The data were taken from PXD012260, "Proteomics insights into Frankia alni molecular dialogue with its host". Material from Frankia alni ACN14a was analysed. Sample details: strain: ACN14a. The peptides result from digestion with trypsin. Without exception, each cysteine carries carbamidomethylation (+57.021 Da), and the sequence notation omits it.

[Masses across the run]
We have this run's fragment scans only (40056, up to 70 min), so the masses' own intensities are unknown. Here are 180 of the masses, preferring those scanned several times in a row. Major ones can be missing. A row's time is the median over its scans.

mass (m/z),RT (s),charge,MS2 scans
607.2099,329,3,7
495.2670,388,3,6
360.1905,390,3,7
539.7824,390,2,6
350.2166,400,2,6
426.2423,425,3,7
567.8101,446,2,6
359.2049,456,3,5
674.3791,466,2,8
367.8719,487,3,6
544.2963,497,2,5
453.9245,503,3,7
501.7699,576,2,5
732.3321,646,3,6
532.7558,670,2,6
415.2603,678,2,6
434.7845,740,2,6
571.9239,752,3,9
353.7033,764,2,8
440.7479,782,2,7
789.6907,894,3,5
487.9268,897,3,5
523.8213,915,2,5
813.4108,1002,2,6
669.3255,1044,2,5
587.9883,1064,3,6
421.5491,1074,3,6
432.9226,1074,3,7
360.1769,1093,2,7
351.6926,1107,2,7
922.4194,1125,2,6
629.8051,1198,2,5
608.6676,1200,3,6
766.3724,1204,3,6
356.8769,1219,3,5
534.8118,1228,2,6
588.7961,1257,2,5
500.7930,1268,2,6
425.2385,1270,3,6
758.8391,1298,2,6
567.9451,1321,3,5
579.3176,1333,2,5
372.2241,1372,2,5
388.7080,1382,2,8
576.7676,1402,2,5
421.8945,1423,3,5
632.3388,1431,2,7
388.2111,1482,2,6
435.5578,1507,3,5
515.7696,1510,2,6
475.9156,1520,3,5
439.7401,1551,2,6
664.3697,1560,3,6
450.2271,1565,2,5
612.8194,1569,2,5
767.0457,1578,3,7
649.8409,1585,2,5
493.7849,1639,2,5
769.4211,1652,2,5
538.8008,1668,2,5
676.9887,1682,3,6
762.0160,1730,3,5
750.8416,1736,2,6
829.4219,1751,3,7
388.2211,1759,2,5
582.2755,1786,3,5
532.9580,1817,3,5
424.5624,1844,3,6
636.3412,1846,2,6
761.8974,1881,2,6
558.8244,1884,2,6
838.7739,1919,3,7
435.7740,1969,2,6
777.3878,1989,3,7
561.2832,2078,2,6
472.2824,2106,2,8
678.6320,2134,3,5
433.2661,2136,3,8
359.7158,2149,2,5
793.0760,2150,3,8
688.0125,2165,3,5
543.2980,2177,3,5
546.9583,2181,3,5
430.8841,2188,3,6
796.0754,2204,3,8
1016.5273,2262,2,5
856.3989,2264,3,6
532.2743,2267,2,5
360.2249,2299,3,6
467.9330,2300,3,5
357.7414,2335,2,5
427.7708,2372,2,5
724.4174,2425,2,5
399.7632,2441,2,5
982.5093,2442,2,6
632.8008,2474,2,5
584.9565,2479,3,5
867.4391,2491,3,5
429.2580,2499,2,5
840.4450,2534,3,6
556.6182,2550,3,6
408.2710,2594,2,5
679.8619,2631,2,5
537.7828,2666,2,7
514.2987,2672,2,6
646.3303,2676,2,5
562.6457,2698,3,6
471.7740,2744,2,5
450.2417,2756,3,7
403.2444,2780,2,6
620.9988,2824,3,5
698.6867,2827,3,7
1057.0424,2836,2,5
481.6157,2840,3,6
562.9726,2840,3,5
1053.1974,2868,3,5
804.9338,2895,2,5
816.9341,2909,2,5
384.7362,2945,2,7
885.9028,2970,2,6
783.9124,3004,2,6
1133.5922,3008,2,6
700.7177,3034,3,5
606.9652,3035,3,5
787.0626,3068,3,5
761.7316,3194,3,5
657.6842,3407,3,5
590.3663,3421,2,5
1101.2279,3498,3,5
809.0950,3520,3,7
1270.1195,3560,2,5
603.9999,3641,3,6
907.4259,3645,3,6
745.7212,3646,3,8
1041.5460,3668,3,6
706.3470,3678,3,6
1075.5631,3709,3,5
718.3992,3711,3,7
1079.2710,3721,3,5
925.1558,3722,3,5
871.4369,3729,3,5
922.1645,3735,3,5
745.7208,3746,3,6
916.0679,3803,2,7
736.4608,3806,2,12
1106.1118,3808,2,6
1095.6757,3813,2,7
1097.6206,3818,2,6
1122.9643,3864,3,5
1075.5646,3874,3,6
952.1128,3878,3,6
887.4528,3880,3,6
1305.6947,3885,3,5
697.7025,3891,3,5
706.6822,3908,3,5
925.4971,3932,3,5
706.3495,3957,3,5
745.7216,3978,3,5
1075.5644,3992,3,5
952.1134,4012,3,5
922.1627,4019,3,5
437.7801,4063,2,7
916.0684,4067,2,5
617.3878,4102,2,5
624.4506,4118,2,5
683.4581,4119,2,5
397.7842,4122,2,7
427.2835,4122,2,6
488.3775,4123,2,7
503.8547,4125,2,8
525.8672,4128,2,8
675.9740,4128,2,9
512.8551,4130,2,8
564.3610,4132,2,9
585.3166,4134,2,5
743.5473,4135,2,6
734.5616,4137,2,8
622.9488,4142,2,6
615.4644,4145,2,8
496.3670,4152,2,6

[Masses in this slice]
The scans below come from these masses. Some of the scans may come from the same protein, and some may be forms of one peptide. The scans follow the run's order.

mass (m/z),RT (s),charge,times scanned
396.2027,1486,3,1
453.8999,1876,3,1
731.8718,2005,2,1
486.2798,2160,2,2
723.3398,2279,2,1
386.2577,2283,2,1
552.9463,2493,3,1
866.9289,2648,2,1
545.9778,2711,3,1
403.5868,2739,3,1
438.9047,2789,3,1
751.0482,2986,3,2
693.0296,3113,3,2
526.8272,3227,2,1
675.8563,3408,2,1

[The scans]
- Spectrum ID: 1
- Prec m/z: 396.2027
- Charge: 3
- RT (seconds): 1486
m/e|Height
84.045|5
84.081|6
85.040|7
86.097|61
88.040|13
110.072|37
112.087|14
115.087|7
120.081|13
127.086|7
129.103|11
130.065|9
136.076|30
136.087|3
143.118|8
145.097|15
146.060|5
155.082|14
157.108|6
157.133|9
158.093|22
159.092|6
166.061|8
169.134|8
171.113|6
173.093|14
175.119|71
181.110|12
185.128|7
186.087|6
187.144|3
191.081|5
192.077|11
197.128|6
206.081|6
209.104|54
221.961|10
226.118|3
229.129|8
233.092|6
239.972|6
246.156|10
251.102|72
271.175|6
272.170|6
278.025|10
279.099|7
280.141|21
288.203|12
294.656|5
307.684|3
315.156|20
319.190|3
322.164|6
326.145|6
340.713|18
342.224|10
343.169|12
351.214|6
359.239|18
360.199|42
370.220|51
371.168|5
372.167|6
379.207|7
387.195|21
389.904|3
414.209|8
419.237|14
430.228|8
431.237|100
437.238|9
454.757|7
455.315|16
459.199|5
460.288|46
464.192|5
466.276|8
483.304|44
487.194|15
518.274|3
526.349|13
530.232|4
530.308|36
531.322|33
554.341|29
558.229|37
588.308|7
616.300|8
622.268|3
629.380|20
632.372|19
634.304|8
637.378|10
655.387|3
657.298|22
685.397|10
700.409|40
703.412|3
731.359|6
Call: DYAHAVVANAR (firm, 99%)
Identified fragments: a1 88.040 | Imm-H 110.072 | Imm-R-NH3 112.087 | Imm-Y 136.076 | int(AV-CO) 143.118 | y1-H2O 157.108 | y1-NH3 158.093 | int(AV) 171.113 | y1 175.119 | int(AH-CO) 181.110 | int(AN) 186.087 | int(AH) 209.104 | y2-NH3 229.129 | y2 246.156 | a2 251.102 | b2 279.099 | int(AHA) 280.141 | y3-NH3 343.169 | y3 360.199 | int(YAH) 372.167 | int(AHAV) 379.207 | b8++ 414.209 | y8++ 419.237 | y4 431.237 | y9++ 454.757 | a4 459.199 | b4 487.194 | y5 530.308 | b5 558.229 | y6 629.380 | b6 657.298 | y7 700.409
Another precursor seems to contribute: RAAALATATALR, charge 3, m/z 395.91; its peaks: y2 288.203 | y3 359.239 | b4 370.220 | y4 460.288 | b5 483.304 | y5 531.322 | b6 554.341 | y6 632.372 | b7 655.387 | y7 703.412

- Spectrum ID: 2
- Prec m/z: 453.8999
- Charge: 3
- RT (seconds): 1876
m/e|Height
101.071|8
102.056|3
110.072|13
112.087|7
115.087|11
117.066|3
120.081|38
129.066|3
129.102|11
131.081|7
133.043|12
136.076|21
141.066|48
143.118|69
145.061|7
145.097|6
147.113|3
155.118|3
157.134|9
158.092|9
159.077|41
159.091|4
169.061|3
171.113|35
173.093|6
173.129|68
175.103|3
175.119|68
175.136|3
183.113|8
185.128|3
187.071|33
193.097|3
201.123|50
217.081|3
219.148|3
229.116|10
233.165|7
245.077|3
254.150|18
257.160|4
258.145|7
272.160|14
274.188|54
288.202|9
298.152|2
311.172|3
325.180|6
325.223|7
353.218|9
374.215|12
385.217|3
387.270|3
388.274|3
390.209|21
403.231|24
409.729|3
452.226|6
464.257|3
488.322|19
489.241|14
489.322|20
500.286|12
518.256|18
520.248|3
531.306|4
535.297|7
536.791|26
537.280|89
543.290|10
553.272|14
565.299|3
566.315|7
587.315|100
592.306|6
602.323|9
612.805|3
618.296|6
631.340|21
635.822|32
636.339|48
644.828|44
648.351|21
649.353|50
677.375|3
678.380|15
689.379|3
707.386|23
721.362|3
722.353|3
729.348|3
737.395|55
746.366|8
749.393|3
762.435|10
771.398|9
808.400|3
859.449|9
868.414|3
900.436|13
Call: ADTGRIDLDEVR (firm, 99%)
Identified fragments: Imm-E 102.056 | Imm-R-NH3 112.087 | y1-NH3 158.092 | a2 159.077 | b2-H2O 169.061 | y1 175.119 | b2 187.071 | y2-NH3 257.160 | y2 274.188 | y3-H2O 385.217 | y3 403.231 | y4 518.256 | y9++ 536.791 | y10++ 587.315 | y5 631.340 | y11-H2O++ 635.822 | y11++ 644.828 | b7 729.348 | y6 746.366 | y7 859.449
Another precursor seems to contribute: SAFLDAGAR, charge 2, m/z 454.23; its peaks: y4 374.215 | y5 489.241 | y6 602.323 | y7 749.393

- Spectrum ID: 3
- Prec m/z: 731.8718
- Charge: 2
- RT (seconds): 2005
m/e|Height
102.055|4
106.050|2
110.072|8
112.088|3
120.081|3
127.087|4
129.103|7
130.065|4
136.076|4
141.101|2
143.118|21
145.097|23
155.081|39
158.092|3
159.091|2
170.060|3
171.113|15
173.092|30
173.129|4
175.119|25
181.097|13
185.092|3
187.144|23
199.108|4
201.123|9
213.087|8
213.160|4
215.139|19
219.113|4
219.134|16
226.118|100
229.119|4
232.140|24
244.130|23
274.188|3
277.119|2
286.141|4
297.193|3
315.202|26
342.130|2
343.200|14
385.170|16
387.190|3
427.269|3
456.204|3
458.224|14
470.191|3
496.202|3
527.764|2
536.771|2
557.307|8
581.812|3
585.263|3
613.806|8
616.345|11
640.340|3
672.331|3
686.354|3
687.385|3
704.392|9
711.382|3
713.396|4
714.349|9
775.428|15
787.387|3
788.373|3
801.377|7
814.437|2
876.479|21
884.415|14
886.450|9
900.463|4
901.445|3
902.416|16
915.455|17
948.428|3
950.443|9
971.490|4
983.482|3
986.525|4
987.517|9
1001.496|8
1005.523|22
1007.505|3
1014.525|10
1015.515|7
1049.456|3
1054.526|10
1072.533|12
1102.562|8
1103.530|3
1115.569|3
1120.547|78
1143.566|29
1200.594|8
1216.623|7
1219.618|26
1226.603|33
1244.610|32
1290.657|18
Call: ATAVDETARVETIS (firm, 99%)
Identified fragments: Imm-E 102.055 | y1 106.050 | Imm-R-NH3 112.088 | int(AV-CO) 143.118 | a2 145.097 | b2-H2O 155.081 | int(AV) 171.113 | b2 173.092 | int(TI-CO) 187.144 | y2-H2O 201.123 | int(TI) 215.139 | y2 219.134 | b3-H2O 226.118 | int(VE) 229.119 | b3 244.130 | int(AVD) 286.141 | a4 315.202 | b4 343.200 | int(TAVD) 387.190 | b5 458.224 | b12-H2O++ 613.806 | y6 704.392 | y7 775.428 | y8 876.479 | b9 915.455 | a10 986.525 | y9-H2O 987.517 | y9 1005.523 | b10 1014.525 | y10-NH3 1103.530 | a11 1115.569 | y10 1120.547 | b11 1143.566 | a12 1216.623 | y11 1219.618 | b12-H2O 1226.603 | b12 1244.610 | y12 1290.657

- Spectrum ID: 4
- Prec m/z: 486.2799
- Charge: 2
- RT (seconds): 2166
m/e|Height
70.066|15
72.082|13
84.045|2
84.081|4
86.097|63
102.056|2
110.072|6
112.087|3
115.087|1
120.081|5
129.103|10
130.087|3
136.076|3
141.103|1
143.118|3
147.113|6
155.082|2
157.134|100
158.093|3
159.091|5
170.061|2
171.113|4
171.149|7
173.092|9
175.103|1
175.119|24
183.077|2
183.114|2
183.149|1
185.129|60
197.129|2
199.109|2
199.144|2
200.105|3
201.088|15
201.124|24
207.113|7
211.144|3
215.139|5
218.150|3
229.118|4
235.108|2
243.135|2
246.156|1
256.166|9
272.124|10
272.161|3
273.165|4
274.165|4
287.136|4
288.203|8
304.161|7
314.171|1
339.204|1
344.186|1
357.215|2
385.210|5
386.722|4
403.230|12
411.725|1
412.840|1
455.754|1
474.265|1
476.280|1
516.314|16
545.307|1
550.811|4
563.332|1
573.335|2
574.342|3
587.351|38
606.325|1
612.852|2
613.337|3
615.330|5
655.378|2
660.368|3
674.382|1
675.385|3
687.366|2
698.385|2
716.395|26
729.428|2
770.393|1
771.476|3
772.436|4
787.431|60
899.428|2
Call: ALAEALVER (firm, 99%)
Identified fragments: Imm-V 72.082 | Imm-E-H2O 84.045 | Imm-L/I 86.097 | Imm-E 102.056 | Imm-R-NH3 112.087 | a2 157.134 | y1-NH3 158.093 | int(AE-CO) 173.092 | y1 175.119 | int(AE-H2O) 183.077 | b2 185.129 | int(AE) 201.088 | int(VE-CO) 201.124 | int(VE) 229.118 | b3 256.166 | int(AEA) 272.124 | y2-NH3 287.136 | y2 304.161 | int(LAE) 314.171 | a4 357.215 | b4 385.210 | y3 403.230 | y4 516.314 | y5 587.351 | y6-H2O 698.385 | y6 716.395 | y7 787.431

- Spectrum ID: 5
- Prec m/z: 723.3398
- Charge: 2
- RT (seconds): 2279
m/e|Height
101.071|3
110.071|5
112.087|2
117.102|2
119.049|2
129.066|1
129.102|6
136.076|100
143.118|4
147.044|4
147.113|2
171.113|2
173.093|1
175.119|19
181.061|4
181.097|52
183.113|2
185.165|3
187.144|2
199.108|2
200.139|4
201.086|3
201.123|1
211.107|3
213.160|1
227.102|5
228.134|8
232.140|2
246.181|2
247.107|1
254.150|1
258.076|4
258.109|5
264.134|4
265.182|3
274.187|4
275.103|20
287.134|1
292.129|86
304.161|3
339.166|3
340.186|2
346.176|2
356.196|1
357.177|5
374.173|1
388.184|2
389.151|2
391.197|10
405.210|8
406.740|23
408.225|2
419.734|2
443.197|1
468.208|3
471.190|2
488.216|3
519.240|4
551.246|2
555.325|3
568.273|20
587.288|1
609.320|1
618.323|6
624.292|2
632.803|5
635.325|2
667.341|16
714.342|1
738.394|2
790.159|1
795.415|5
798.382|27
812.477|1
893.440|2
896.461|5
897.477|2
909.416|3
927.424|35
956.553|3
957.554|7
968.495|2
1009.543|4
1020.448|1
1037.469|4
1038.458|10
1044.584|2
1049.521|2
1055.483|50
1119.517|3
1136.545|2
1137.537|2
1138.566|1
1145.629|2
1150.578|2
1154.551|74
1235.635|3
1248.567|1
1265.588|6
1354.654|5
Call: YQVQEMVYTER (firm, 99%)
Identified fragments: Imm-Q 101.071 | Imm-R-NH3 112.087 | Imm-Y 136.076 | y1 175.119 | int(QV-CO) 200.139 | int(QV) 228.134 | int(QE) 258.109 | a2 264.134 | b2-NH3 275.103 | y2-NH3 287.134 | b2 292.129 | y2 304.161 | int(VQE-H2O) 339.166 | int(QVQ) 356.196 | int(VQE) 357.177 | b3-NH3 374.173 | y3-NH3 388.184 | int(QEM) 389.151 | b3 391.197 | y3 405.210 | int(VQEM) 488.216 | y8-H2O++ 519.240 | y4-NH3 551.246 | y4 568.273 | y10-H2O++ 632.803 | y5 667.341 | parent-H2O++ 714.342 | y6 798.382 | y7-H2O 909.416 | y7 927.424 | y8-H2O 1037.469 | y8-NH3 1038.458 | y8 1055.483 | y9-H2O 1136.545 | y9 1154.551 | y10-NH3 1265.588

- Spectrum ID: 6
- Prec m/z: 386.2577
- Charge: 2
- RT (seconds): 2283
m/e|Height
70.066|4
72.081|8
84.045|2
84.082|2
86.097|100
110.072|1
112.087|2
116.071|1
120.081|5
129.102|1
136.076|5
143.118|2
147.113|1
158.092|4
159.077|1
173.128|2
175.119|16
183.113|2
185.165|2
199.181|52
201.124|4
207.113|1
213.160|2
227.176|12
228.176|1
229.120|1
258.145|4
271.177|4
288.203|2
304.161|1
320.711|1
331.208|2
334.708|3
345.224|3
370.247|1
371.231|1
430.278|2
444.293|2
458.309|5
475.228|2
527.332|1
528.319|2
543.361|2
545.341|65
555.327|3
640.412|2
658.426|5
Call: LLSAVLR (good, 85%)
Identified fragments: Imm-V 72.081 | Imm-L/I 86.097 | Imm-R-NH3 112.087 | y1-NH3 158.092 | int(SA) 159.077 | int(LS-CO) 173.128 | y1 175.119 | int(LS-H2O) 183.113 | int(VL-CO) 185.165 | a2 199.181 | int(LS) 201.124 | int(VL) 213.160 | b2 227.176 | b2 isotope 228.176 | int(SAV) 258.145 | y2-NH3 271.177 | y2 288.203 | y6-H2O++ 320.711 | y3-NH3 370.247 | int(LSAV) 371.231 | y4 458.309 | y5-H2O 527.332 | y5-NH3 528.319 | y5 545.341 | y6-H2O 640.412 | y6 658.426

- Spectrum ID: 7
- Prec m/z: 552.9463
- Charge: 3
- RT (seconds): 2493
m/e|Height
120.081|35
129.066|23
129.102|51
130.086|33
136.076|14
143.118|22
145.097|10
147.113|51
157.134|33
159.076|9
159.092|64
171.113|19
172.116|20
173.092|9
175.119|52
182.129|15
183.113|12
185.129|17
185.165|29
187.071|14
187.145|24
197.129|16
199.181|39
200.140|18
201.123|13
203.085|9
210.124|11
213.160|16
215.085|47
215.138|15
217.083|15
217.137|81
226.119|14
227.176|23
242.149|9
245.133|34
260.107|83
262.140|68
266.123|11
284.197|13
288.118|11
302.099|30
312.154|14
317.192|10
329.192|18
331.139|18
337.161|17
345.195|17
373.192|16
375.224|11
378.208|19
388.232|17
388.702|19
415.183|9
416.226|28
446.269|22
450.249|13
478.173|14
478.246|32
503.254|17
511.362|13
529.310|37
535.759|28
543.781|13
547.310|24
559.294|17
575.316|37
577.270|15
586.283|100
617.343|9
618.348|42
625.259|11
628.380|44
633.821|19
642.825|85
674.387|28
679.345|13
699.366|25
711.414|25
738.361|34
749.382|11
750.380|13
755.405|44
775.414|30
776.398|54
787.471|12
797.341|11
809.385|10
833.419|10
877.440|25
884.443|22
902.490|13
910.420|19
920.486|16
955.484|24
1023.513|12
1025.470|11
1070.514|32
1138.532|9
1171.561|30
Call: GAMLLTDAEHATAIDK (firm, 99%)
Identified fragments: b2 129.066 | y1-H2O 129.102 | y1-NH3 130.086 | y1 147.113 | b3 260.107 | y2 262.140 | int(TDA) 288.118 | a4 345.195 | b4 373.192 | y3 375.224 | y7++ 378.208 | y9++ 478.246 | y10++ 535.759 | y5 547.310 | y11++ 586.283 | y6 618.348 | y12-H2O++ 633.821 | y12++ 642.825 | y13++ 699.366 | y7 755.405 | y8 884.443 | y9 955.484 | y10 1070.514 | y11 1171.561

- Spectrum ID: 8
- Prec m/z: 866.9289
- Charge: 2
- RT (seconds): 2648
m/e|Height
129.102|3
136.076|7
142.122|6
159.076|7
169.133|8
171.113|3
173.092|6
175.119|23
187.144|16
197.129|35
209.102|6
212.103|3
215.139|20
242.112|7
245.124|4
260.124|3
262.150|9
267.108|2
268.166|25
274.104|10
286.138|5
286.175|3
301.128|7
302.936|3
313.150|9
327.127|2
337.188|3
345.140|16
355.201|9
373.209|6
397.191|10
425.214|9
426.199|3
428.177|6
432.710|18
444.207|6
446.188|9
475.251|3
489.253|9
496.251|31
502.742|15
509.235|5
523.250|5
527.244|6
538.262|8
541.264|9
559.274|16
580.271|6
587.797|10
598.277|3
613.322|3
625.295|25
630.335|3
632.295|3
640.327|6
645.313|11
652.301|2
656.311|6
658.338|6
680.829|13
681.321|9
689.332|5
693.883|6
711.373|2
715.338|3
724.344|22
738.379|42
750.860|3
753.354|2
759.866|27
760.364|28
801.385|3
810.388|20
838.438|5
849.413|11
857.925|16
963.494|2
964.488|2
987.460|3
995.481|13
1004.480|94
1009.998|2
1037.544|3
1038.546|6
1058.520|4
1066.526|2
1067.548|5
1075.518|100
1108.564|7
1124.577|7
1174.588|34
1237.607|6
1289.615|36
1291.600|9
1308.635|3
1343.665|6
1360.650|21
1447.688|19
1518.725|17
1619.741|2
Call: LTASADVAHEIEAYSR (firm, 99%)
Identified fragments: Imm-Y 136.076 | int(AS) 159.076 | int(VA) 171.113 | int(TA) 173.092 | y1 175.119 | a2 187.144 | b2-H2O 197.129 | int(AH) 209.102 | b2 215.139 | int(TAS-H2O) 242.112 | y2-NH3 245.124 | int(TAS) 260.124 | y2 262.150 | int(HE) 267.108 | b3-H2O 268.166 | int(SAD) 274.104 | int(ADV) 286.138 | b3 286.175 | int(ASAD) 345.140 | b4-H2O 355.201 | b4 373.209 | y3 425.214 | y4 496.251 | y8++ 502.742 | int(HEIE) 509.235 | y9++ 538.262 | b6-H2O 541.264 | b6 559.274 | y10++ 587.797 | y5 625.295 | b7-H2O 640.327 | y11++ 645.313 | b7 658.338 | y12++ 680.829 | b8-H2O 711.373 | y13-H2O++ 715.338 | y13++ 724.344 | y6 738.379 | y14-H2O++ 750.860 | y14++ 759.866 | y14++ isotope 760.364 | y15-H2O++ 801.385 | y15++ 810.388 | y7-H2O 849.413 | parent-H2O++ 857.925 | y8-NH3 987.460 | b10 995.481 | y8 1004.480 | y9 1075.518 | b11 1108.564 | y10 1174.588 | b12 1237.607 | y11 1289.615 | b13 1308.635 | y12 1360.650 | y13 1447.688 | y14 1518.725

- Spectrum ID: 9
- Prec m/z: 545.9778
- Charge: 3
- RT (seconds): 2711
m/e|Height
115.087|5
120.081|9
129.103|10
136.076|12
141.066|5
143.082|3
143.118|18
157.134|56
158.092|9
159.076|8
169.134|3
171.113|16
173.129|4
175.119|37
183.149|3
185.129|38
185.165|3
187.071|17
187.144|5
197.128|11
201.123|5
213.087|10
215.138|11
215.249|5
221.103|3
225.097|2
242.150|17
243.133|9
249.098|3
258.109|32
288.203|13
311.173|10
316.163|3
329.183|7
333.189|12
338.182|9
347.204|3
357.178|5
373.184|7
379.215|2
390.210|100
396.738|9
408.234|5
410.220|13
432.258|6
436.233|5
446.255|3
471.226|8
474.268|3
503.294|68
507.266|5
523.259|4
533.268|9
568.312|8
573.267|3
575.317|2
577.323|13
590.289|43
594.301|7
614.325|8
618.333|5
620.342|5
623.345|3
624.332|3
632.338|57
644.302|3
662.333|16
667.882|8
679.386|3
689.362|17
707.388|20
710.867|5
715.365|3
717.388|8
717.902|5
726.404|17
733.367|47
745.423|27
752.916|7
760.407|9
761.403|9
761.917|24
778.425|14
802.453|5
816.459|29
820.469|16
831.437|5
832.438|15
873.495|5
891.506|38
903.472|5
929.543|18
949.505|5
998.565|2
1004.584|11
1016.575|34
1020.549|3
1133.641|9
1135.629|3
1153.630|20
Call: LAGLQHSLALEIGGTR (firm, 99%)
Identified fragments: int(GT-H2O) 141.066 | int(GL-CO) 143.118 | a2 157.134 | y1-NH3 158.092 | int(GT) 159.076 | int(GL) 171.113 | int(SL-CO) 173.129 | y1 175.119 | b2 185.129 | int(SL) 201.123 | int(LE-CO) 215.138 | int(HS) 225.097 | b3 242.150 | int(LE) 243.133 | y3-NH3 316.163 | int(IGGT) 329.183 | y3 333.189 | int(HSL) 338.182 | int(EIGG) 357.178 | y4-NH3 373.184 | y4 390.210 | int(GLQH) 436.233 | b9++ 446.255 | y5 503.294 | y11-H2O++ 568.312 | y11++ 577.323 | y6-H2O 614.325 | y6 632.338 | a7 679.386 | b7 707.388 | y14++ 726.404 | y7 745.423 | y15-H2O++ 752.916 | y15++ 761.917 | b8-H2O 802.453 | y8 816.459 | b8 820.469 | b9-H2O 873.495 | b9 891.506 | y9 929.543 | y10-H2O 998.565 | b10 1004.584 | y10 1016.575 | b11 1133.641 | y11-H2O 1135.629 | y11 1153.630
Another precursor seems to contribute: QAFKDIVAAVGGETAR, charge 3, m/z 544.96; its peaks: y3 347.204 | y5 533.268 | y6 590.289 | y7 689.362 | y9 831.437

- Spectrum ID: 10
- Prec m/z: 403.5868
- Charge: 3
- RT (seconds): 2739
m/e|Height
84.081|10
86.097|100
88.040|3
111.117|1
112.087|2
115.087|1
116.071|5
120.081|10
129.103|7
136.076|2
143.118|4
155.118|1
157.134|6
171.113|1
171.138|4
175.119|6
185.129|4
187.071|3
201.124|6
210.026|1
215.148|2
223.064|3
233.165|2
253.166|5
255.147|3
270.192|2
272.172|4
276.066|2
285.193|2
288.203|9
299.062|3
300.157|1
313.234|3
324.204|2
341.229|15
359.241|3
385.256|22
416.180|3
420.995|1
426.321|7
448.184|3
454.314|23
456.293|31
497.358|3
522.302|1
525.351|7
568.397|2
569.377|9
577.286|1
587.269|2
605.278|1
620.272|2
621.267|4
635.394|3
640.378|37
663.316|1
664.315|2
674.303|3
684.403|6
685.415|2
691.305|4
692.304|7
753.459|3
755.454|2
Call: RALIADLALRP (firm, 98%)
Identified fragments: Imm-L/I 86.097 | Imm-D 88.040 | Imm-R-NH3 112.087 | y1 116.071 | int(AL-CO) 157.134 | int(AL) 185.129 | int(AD) 187.071 | y2-NH3 255.147 | int(LR) 270.192 | y2 272.172 | y5++ 285.193 | int(IAD) 300.157 | a3 313.234 | b3-NH3 324.204 | b3 341.229 | y3 385.256 | a4 426.321 | b4 454.314 | y4 456.293 | a5 497.358 | b5 525.351 | y5 569.377 | b6 640.378 | y6 684.403 | b7 753.459

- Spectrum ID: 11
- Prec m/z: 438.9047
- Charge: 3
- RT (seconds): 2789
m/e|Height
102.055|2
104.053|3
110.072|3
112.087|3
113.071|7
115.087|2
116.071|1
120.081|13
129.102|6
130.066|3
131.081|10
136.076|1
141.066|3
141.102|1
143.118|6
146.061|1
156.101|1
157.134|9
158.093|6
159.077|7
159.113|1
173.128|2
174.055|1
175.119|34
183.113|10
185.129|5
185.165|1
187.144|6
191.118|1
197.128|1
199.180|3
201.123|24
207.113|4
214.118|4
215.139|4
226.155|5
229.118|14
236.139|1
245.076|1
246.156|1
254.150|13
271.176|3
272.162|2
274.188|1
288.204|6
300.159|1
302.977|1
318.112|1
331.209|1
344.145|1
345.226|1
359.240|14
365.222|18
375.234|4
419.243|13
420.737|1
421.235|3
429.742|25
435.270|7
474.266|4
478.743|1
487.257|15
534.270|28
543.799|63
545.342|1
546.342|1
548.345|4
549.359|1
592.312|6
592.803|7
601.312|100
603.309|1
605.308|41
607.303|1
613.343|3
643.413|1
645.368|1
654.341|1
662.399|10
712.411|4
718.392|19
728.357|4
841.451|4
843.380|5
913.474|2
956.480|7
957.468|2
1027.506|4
Call: IDLDEVRDLAR (firm, 99%)
Identified fragments: Imm-E 102.055 | Imm-R-NH3 112.087 | int(LA-CO) 157.134 | y1-NH3 158.093 | y1 175.119 | int(LA) 185.129 | a2 201.123 | b2 229.118 | int(DE) 245.076 | y2 246.156 | int(DLD) 344.145 | y3 359.240 | y6++ 365.222 | y7-H2O++ 420.737 | y7++ 429.742 | y4 474.266 | b8++ 478.743 | y8++ 487.257 | y9++ 543.799 | y10-H2O++ 592.312 | y10-NH3++ 592.803 | y10++ 601.312 | y5-NH3 613.343 | y6-NH3 712.411

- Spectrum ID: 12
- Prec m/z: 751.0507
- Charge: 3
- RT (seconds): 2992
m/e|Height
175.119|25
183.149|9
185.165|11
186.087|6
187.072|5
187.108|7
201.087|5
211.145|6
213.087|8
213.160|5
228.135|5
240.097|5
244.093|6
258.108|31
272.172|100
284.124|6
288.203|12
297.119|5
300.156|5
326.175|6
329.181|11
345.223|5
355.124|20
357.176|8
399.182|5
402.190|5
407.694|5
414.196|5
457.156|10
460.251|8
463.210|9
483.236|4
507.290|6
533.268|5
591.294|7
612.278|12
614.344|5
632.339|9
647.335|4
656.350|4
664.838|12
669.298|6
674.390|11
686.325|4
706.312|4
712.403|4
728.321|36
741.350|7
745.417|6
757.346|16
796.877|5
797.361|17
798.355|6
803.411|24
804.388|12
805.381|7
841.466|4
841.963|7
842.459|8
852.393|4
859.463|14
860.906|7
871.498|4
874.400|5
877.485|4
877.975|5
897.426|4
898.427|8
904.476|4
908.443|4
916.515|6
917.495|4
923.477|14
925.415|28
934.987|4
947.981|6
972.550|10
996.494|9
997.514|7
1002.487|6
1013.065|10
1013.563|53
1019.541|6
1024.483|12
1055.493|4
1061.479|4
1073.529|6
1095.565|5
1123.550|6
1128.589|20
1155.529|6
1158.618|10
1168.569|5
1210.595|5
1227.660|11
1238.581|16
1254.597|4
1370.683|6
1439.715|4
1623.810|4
Call: RYYEGQQVVDPIETLAVDR (firm, 99%)
Identified fragments: y1 175.119 | y6-NH3++ 329.181 | b6++ 399.182 | y4 460.251 | b7++ 463.210 | b3 483.236 | y9++ 507.290 | b4 612.278 | b5 669.298 | y6 674.390 | b6 797.361 | a7 897.426 | y8 916.515 | b7 925.415 | a8 996.494 | y9 1013.563 | b8 1024.483 | a9 1095.565 | b9 1123.550 | y10 1128.589 | y11 1227.660 | b10 1238.581
Another precursor seems to contribute: AADVGADLVGKVEQGIPEDDPR, charge 3, m/z 751.05; its peaks: b3 258.108 | y2 272.172 | b4 357.176 | b5 414.196 | y6 728.321 | y8 898.427 | y10 1155.529 | y11 1254.597 | y13 1439.715

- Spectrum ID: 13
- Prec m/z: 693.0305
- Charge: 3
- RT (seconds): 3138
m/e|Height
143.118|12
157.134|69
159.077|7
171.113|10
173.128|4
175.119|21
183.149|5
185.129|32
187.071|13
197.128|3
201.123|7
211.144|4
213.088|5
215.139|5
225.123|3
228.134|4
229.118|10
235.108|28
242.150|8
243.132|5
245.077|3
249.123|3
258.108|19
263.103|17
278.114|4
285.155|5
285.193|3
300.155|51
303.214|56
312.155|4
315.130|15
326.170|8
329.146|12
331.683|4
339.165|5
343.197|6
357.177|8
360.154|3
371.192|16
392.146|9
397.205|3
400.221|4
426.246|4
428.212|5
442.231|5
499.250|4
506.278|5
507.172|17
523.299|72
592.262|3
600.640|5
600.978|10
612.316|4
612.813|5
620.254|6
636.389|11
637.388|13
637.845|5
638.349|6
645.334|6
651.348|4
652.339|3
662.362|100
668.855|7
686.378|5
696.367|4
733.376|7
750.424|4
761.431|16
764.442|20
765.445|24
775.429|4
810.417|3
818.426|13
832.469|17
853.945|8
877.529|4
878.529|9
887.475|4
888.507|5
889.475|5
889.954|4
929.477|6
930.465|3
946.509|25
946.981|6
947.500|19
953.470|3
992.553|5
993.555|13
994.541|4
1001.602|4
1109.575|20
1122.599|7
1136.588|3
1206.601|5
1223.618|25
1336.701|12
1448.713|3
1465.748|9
Call: ALDAAGIELNYNAVPFDKR (firm, 99%)
Identified fragments: int(GI-CO) 143.118 | a2 157.134 | int(DA-CO) 159.077 | int(GI) 171.113 | y1 175.119 | b2 185.129 | int(DA) 187.071 | int(VP) 197.128 | int(LD-CO) 201.123 | int(LN) 228.134 | int(LD) 229.118 | int(AGI) 242.150 | int(DAA) 258.108 | int(NY) 278.114 | int(NAV) 285.155 | b3 300.155 | y2 303.214 | int(DAAG) 315.130 | y5++ 331.683 | int(ELN-H2O) 339.165 | a4 343.197 | int(ELN) 357.177 | int(PFD) 360.154 | b4 371.192 | b5 442.231 | b6 499.250 | y10++ 612.316 | y10++ isotope 612.813 | y5-NH3 645.334 | y5 662.362 | y11++ 668.855 | y12++ 733.376 | y6 761.431 | y14++ 818.426 | y7 832.469 | y15++ 853.945 | y8-NH3 929.477 | y8 946.509 | y17++ 946.981 | y9 1109.575 | y10-NH3 1206.601 | y10 1223.618 | y11 1336.701 | y12-NH3 1448.713 | y12 1465.748
Another precursor seems to contribute: DFEDIQIPPGPR, charge 2, m/z 692.35; its peaks: b2 263.103 | b3 392.146 | y4 426.246 | b4 507.172 | y5 523.299 | b5 620.254 | y7 764.442 | y8 877.529 | y9 992.553

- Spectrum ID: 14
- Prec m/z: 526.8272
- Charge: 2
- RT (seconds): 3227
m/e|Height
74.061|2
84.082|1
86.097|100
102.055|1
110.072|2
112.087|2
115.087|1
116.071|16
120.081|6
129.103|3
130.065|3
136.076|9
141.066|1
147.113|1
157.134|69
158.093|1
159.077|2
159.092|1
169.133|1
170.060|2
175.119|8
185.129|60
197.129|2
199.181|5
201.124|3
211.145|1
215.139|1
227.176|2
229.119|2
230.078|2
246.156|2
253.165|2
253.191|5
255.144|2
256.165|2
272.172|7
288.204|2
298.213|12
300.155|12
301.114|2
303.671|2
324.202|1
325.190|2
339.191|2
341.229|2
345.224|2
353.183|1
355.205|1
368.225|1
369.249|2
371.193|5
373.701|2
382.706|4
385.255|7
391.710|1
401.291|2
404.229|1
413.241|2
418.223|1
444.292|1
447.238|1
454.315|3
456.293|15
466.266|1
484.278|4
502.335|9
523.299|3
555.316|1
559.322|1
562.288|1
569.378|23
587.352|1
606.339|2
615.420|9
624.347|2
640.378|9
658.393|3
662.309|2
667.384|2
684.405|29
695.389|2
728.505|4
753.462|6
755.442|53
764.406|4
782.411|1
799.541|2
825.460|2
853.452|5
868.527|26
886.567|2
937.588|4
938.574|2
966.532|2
Compared with scan 10, the neutral mass is about 156.10 Da lighter. Recurring here: that scan's y1, y2, y3, y4, y5 and y6. Moved by the same mass: that scan's b3 to 185.129 (b2 here), b4 to 298.213 (b3 here), b5 to 369.249 (b4 here), b6 to 484.278 (b5 here).
Call: ALIADLALRP (firm, 99%)
Identified fragments: Imm-L/I 86.097 | Imm-R-NH3 112.087 | y1 116.071 | a2 157.134 | b2 185.129 | int(LI-CO) 199.181 | int(DL-CO) 201.124 | int(LI) 227.176 | int(DL) 229.119 | y2-NH3 255.144 | y2 272.172 | b3 298.213 | int(IAD) 300.155 | int(ALR) 341.229 | y3-NH3 368.225 | b4 369.249 | int(ADLA) 371.193 | y3 385.255 | int(LIAD) 413.241 | int(LALR) 454.315 | y4 456.293 | b5-H2O 466.266 | b5 484.278 | y5 569.378 | y6-NH3 667.384 | y6 684.405 | y7 755.442 | y8 868.527 | b9 937.588
Another precursor seems to contribute: RPTPATASALLTLLR, charge 3, m/z 527.65; its peaks: y1 175.119 | y2 288.204 | y3 401.291 | y4 502.335 | b5 523.299 | y5 615.420 | b6 624.347 | b7 695.389 | y6 728.505 | b8 782.411 | y7 799.541 | b9 853.452 | y8 886.567 | b10 966.532

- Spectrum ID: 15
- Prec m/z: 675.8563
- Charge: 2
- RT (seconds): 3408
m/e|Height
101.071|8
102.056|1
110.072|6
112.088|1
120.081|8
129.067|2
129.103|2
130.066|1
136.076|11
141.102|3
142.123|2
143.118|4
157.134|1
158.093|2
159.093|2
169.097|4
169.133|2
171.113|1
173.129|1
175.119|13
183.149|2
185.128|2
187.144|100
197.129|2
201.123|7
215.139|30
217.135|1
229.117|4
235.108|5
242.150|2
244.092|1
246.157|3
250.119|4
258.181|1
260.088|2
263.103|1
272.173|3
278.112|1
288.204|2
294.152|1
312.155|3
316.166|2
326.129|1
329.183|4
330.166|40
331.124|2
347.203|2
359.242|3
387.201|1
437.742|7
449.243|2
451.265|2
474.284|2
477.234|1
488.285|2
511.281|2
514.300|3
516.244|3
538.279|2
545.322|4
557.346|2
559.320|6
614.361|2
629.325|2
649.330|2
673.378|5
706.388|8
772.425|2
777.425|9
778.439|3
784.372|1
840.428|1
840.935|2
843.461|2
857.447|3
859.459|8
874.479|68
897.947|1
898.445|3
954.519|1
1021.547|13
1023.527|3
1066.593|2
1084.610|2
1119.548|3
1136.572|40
Call: TIDFPAFAEIAR (firm, 99%)
Identified fragments: Imm-E 102.056 | Imm-R-NH3 112.088 | Imm-F 120.081 | int(PA-CO) 141.102 | int(IA-CO) 157.134 | y1-NH3 158.093 | int(PA) 169.097 | y1 175.119 | int(IA) 185.128 | a2 187.144 | b2-H2O 197.129 | int(ID-CO) 201.123 | b2 215.139 | int(ID) 229.117 | int(DF-CO) 235.108 | y2 246.157 | int(DF) 263.103 | b3-H2O 312.155 | int(FPA) 316.166 | b3 330.166 | y3 359.242 | int(PAFA) 387.201 | y8++ 437.742 | a4 449.243 | b4 477.234 | y4 488.285 | y9++ 511.281 | int(PAFAE) 516.244 | y5 559.320 | int(PAFAEI) 629.325 | y6 706.388 | y7 777.425 | y8-NH3 857.447 | y8 874.479 | y9 1021.547 | y10-NH3 1119.548 | y10 1136.572

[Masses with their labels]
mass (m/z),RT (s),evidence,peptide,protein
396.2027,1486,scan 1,DYAHAVVANAR,glyA
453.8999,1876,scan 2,ADTGRIDLDEVR,glyA
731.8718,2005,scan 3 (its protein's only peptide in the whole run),ATAVDETARVETIS,BON domain-containing protein (Q0RSS3) (rests on one peptide)
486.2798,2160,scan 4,ALAEALVER,glyA
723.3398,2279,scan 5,YQVQEMVYTER,DUF3501 domain-containing protein (Q0RFI8)
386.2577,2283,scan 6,LLSAVLR,-
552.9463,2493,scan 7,GAMLLTDAEHATAIDK,glyA
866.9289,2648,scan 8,LTASADVAHEIEAYSR,DUF3501 domain-containing protein (Q0RFI8)
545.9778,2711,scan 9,LAGLQHSLALEIGGTR,DUF3501 domain-containing protein (Q0RFI8)
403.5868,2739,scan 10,RALIADLALRP,DUF3501 domain-containing protein (Q0RFI8)
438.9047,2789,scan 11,IDLDEVRDLAR,glyA
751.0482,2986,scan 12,RYYEGQQVVDPIETLAVDR,glyA
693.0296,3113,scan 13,ALDAAGIELNYNAVPFDKR,glyA
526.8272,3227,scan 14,ALIADLALRP,DUF3501 domain-containing protein (Q0RFI8)
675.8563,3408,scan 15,TIDFPAFAEIAR,glyA

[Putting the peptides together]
- Scans 1, 2, 4, 7, 11, 12, 13 and 15: 8 peptides of Serine hydroxymethyltransferase (glyA, Q0RRM8). These scans cover residues 64-82, 150-165, 182-193, 238-253, 285-304 and 335-353 of its 420 residues.
- Scans 5, 8, 9, 10 and 14: 5 peptides of DUF3501 domain-containing protein (FRAAL5115, Q0RFI8). These scans cover residues 53-79, 108-123 and 188-198 of its 198 residues.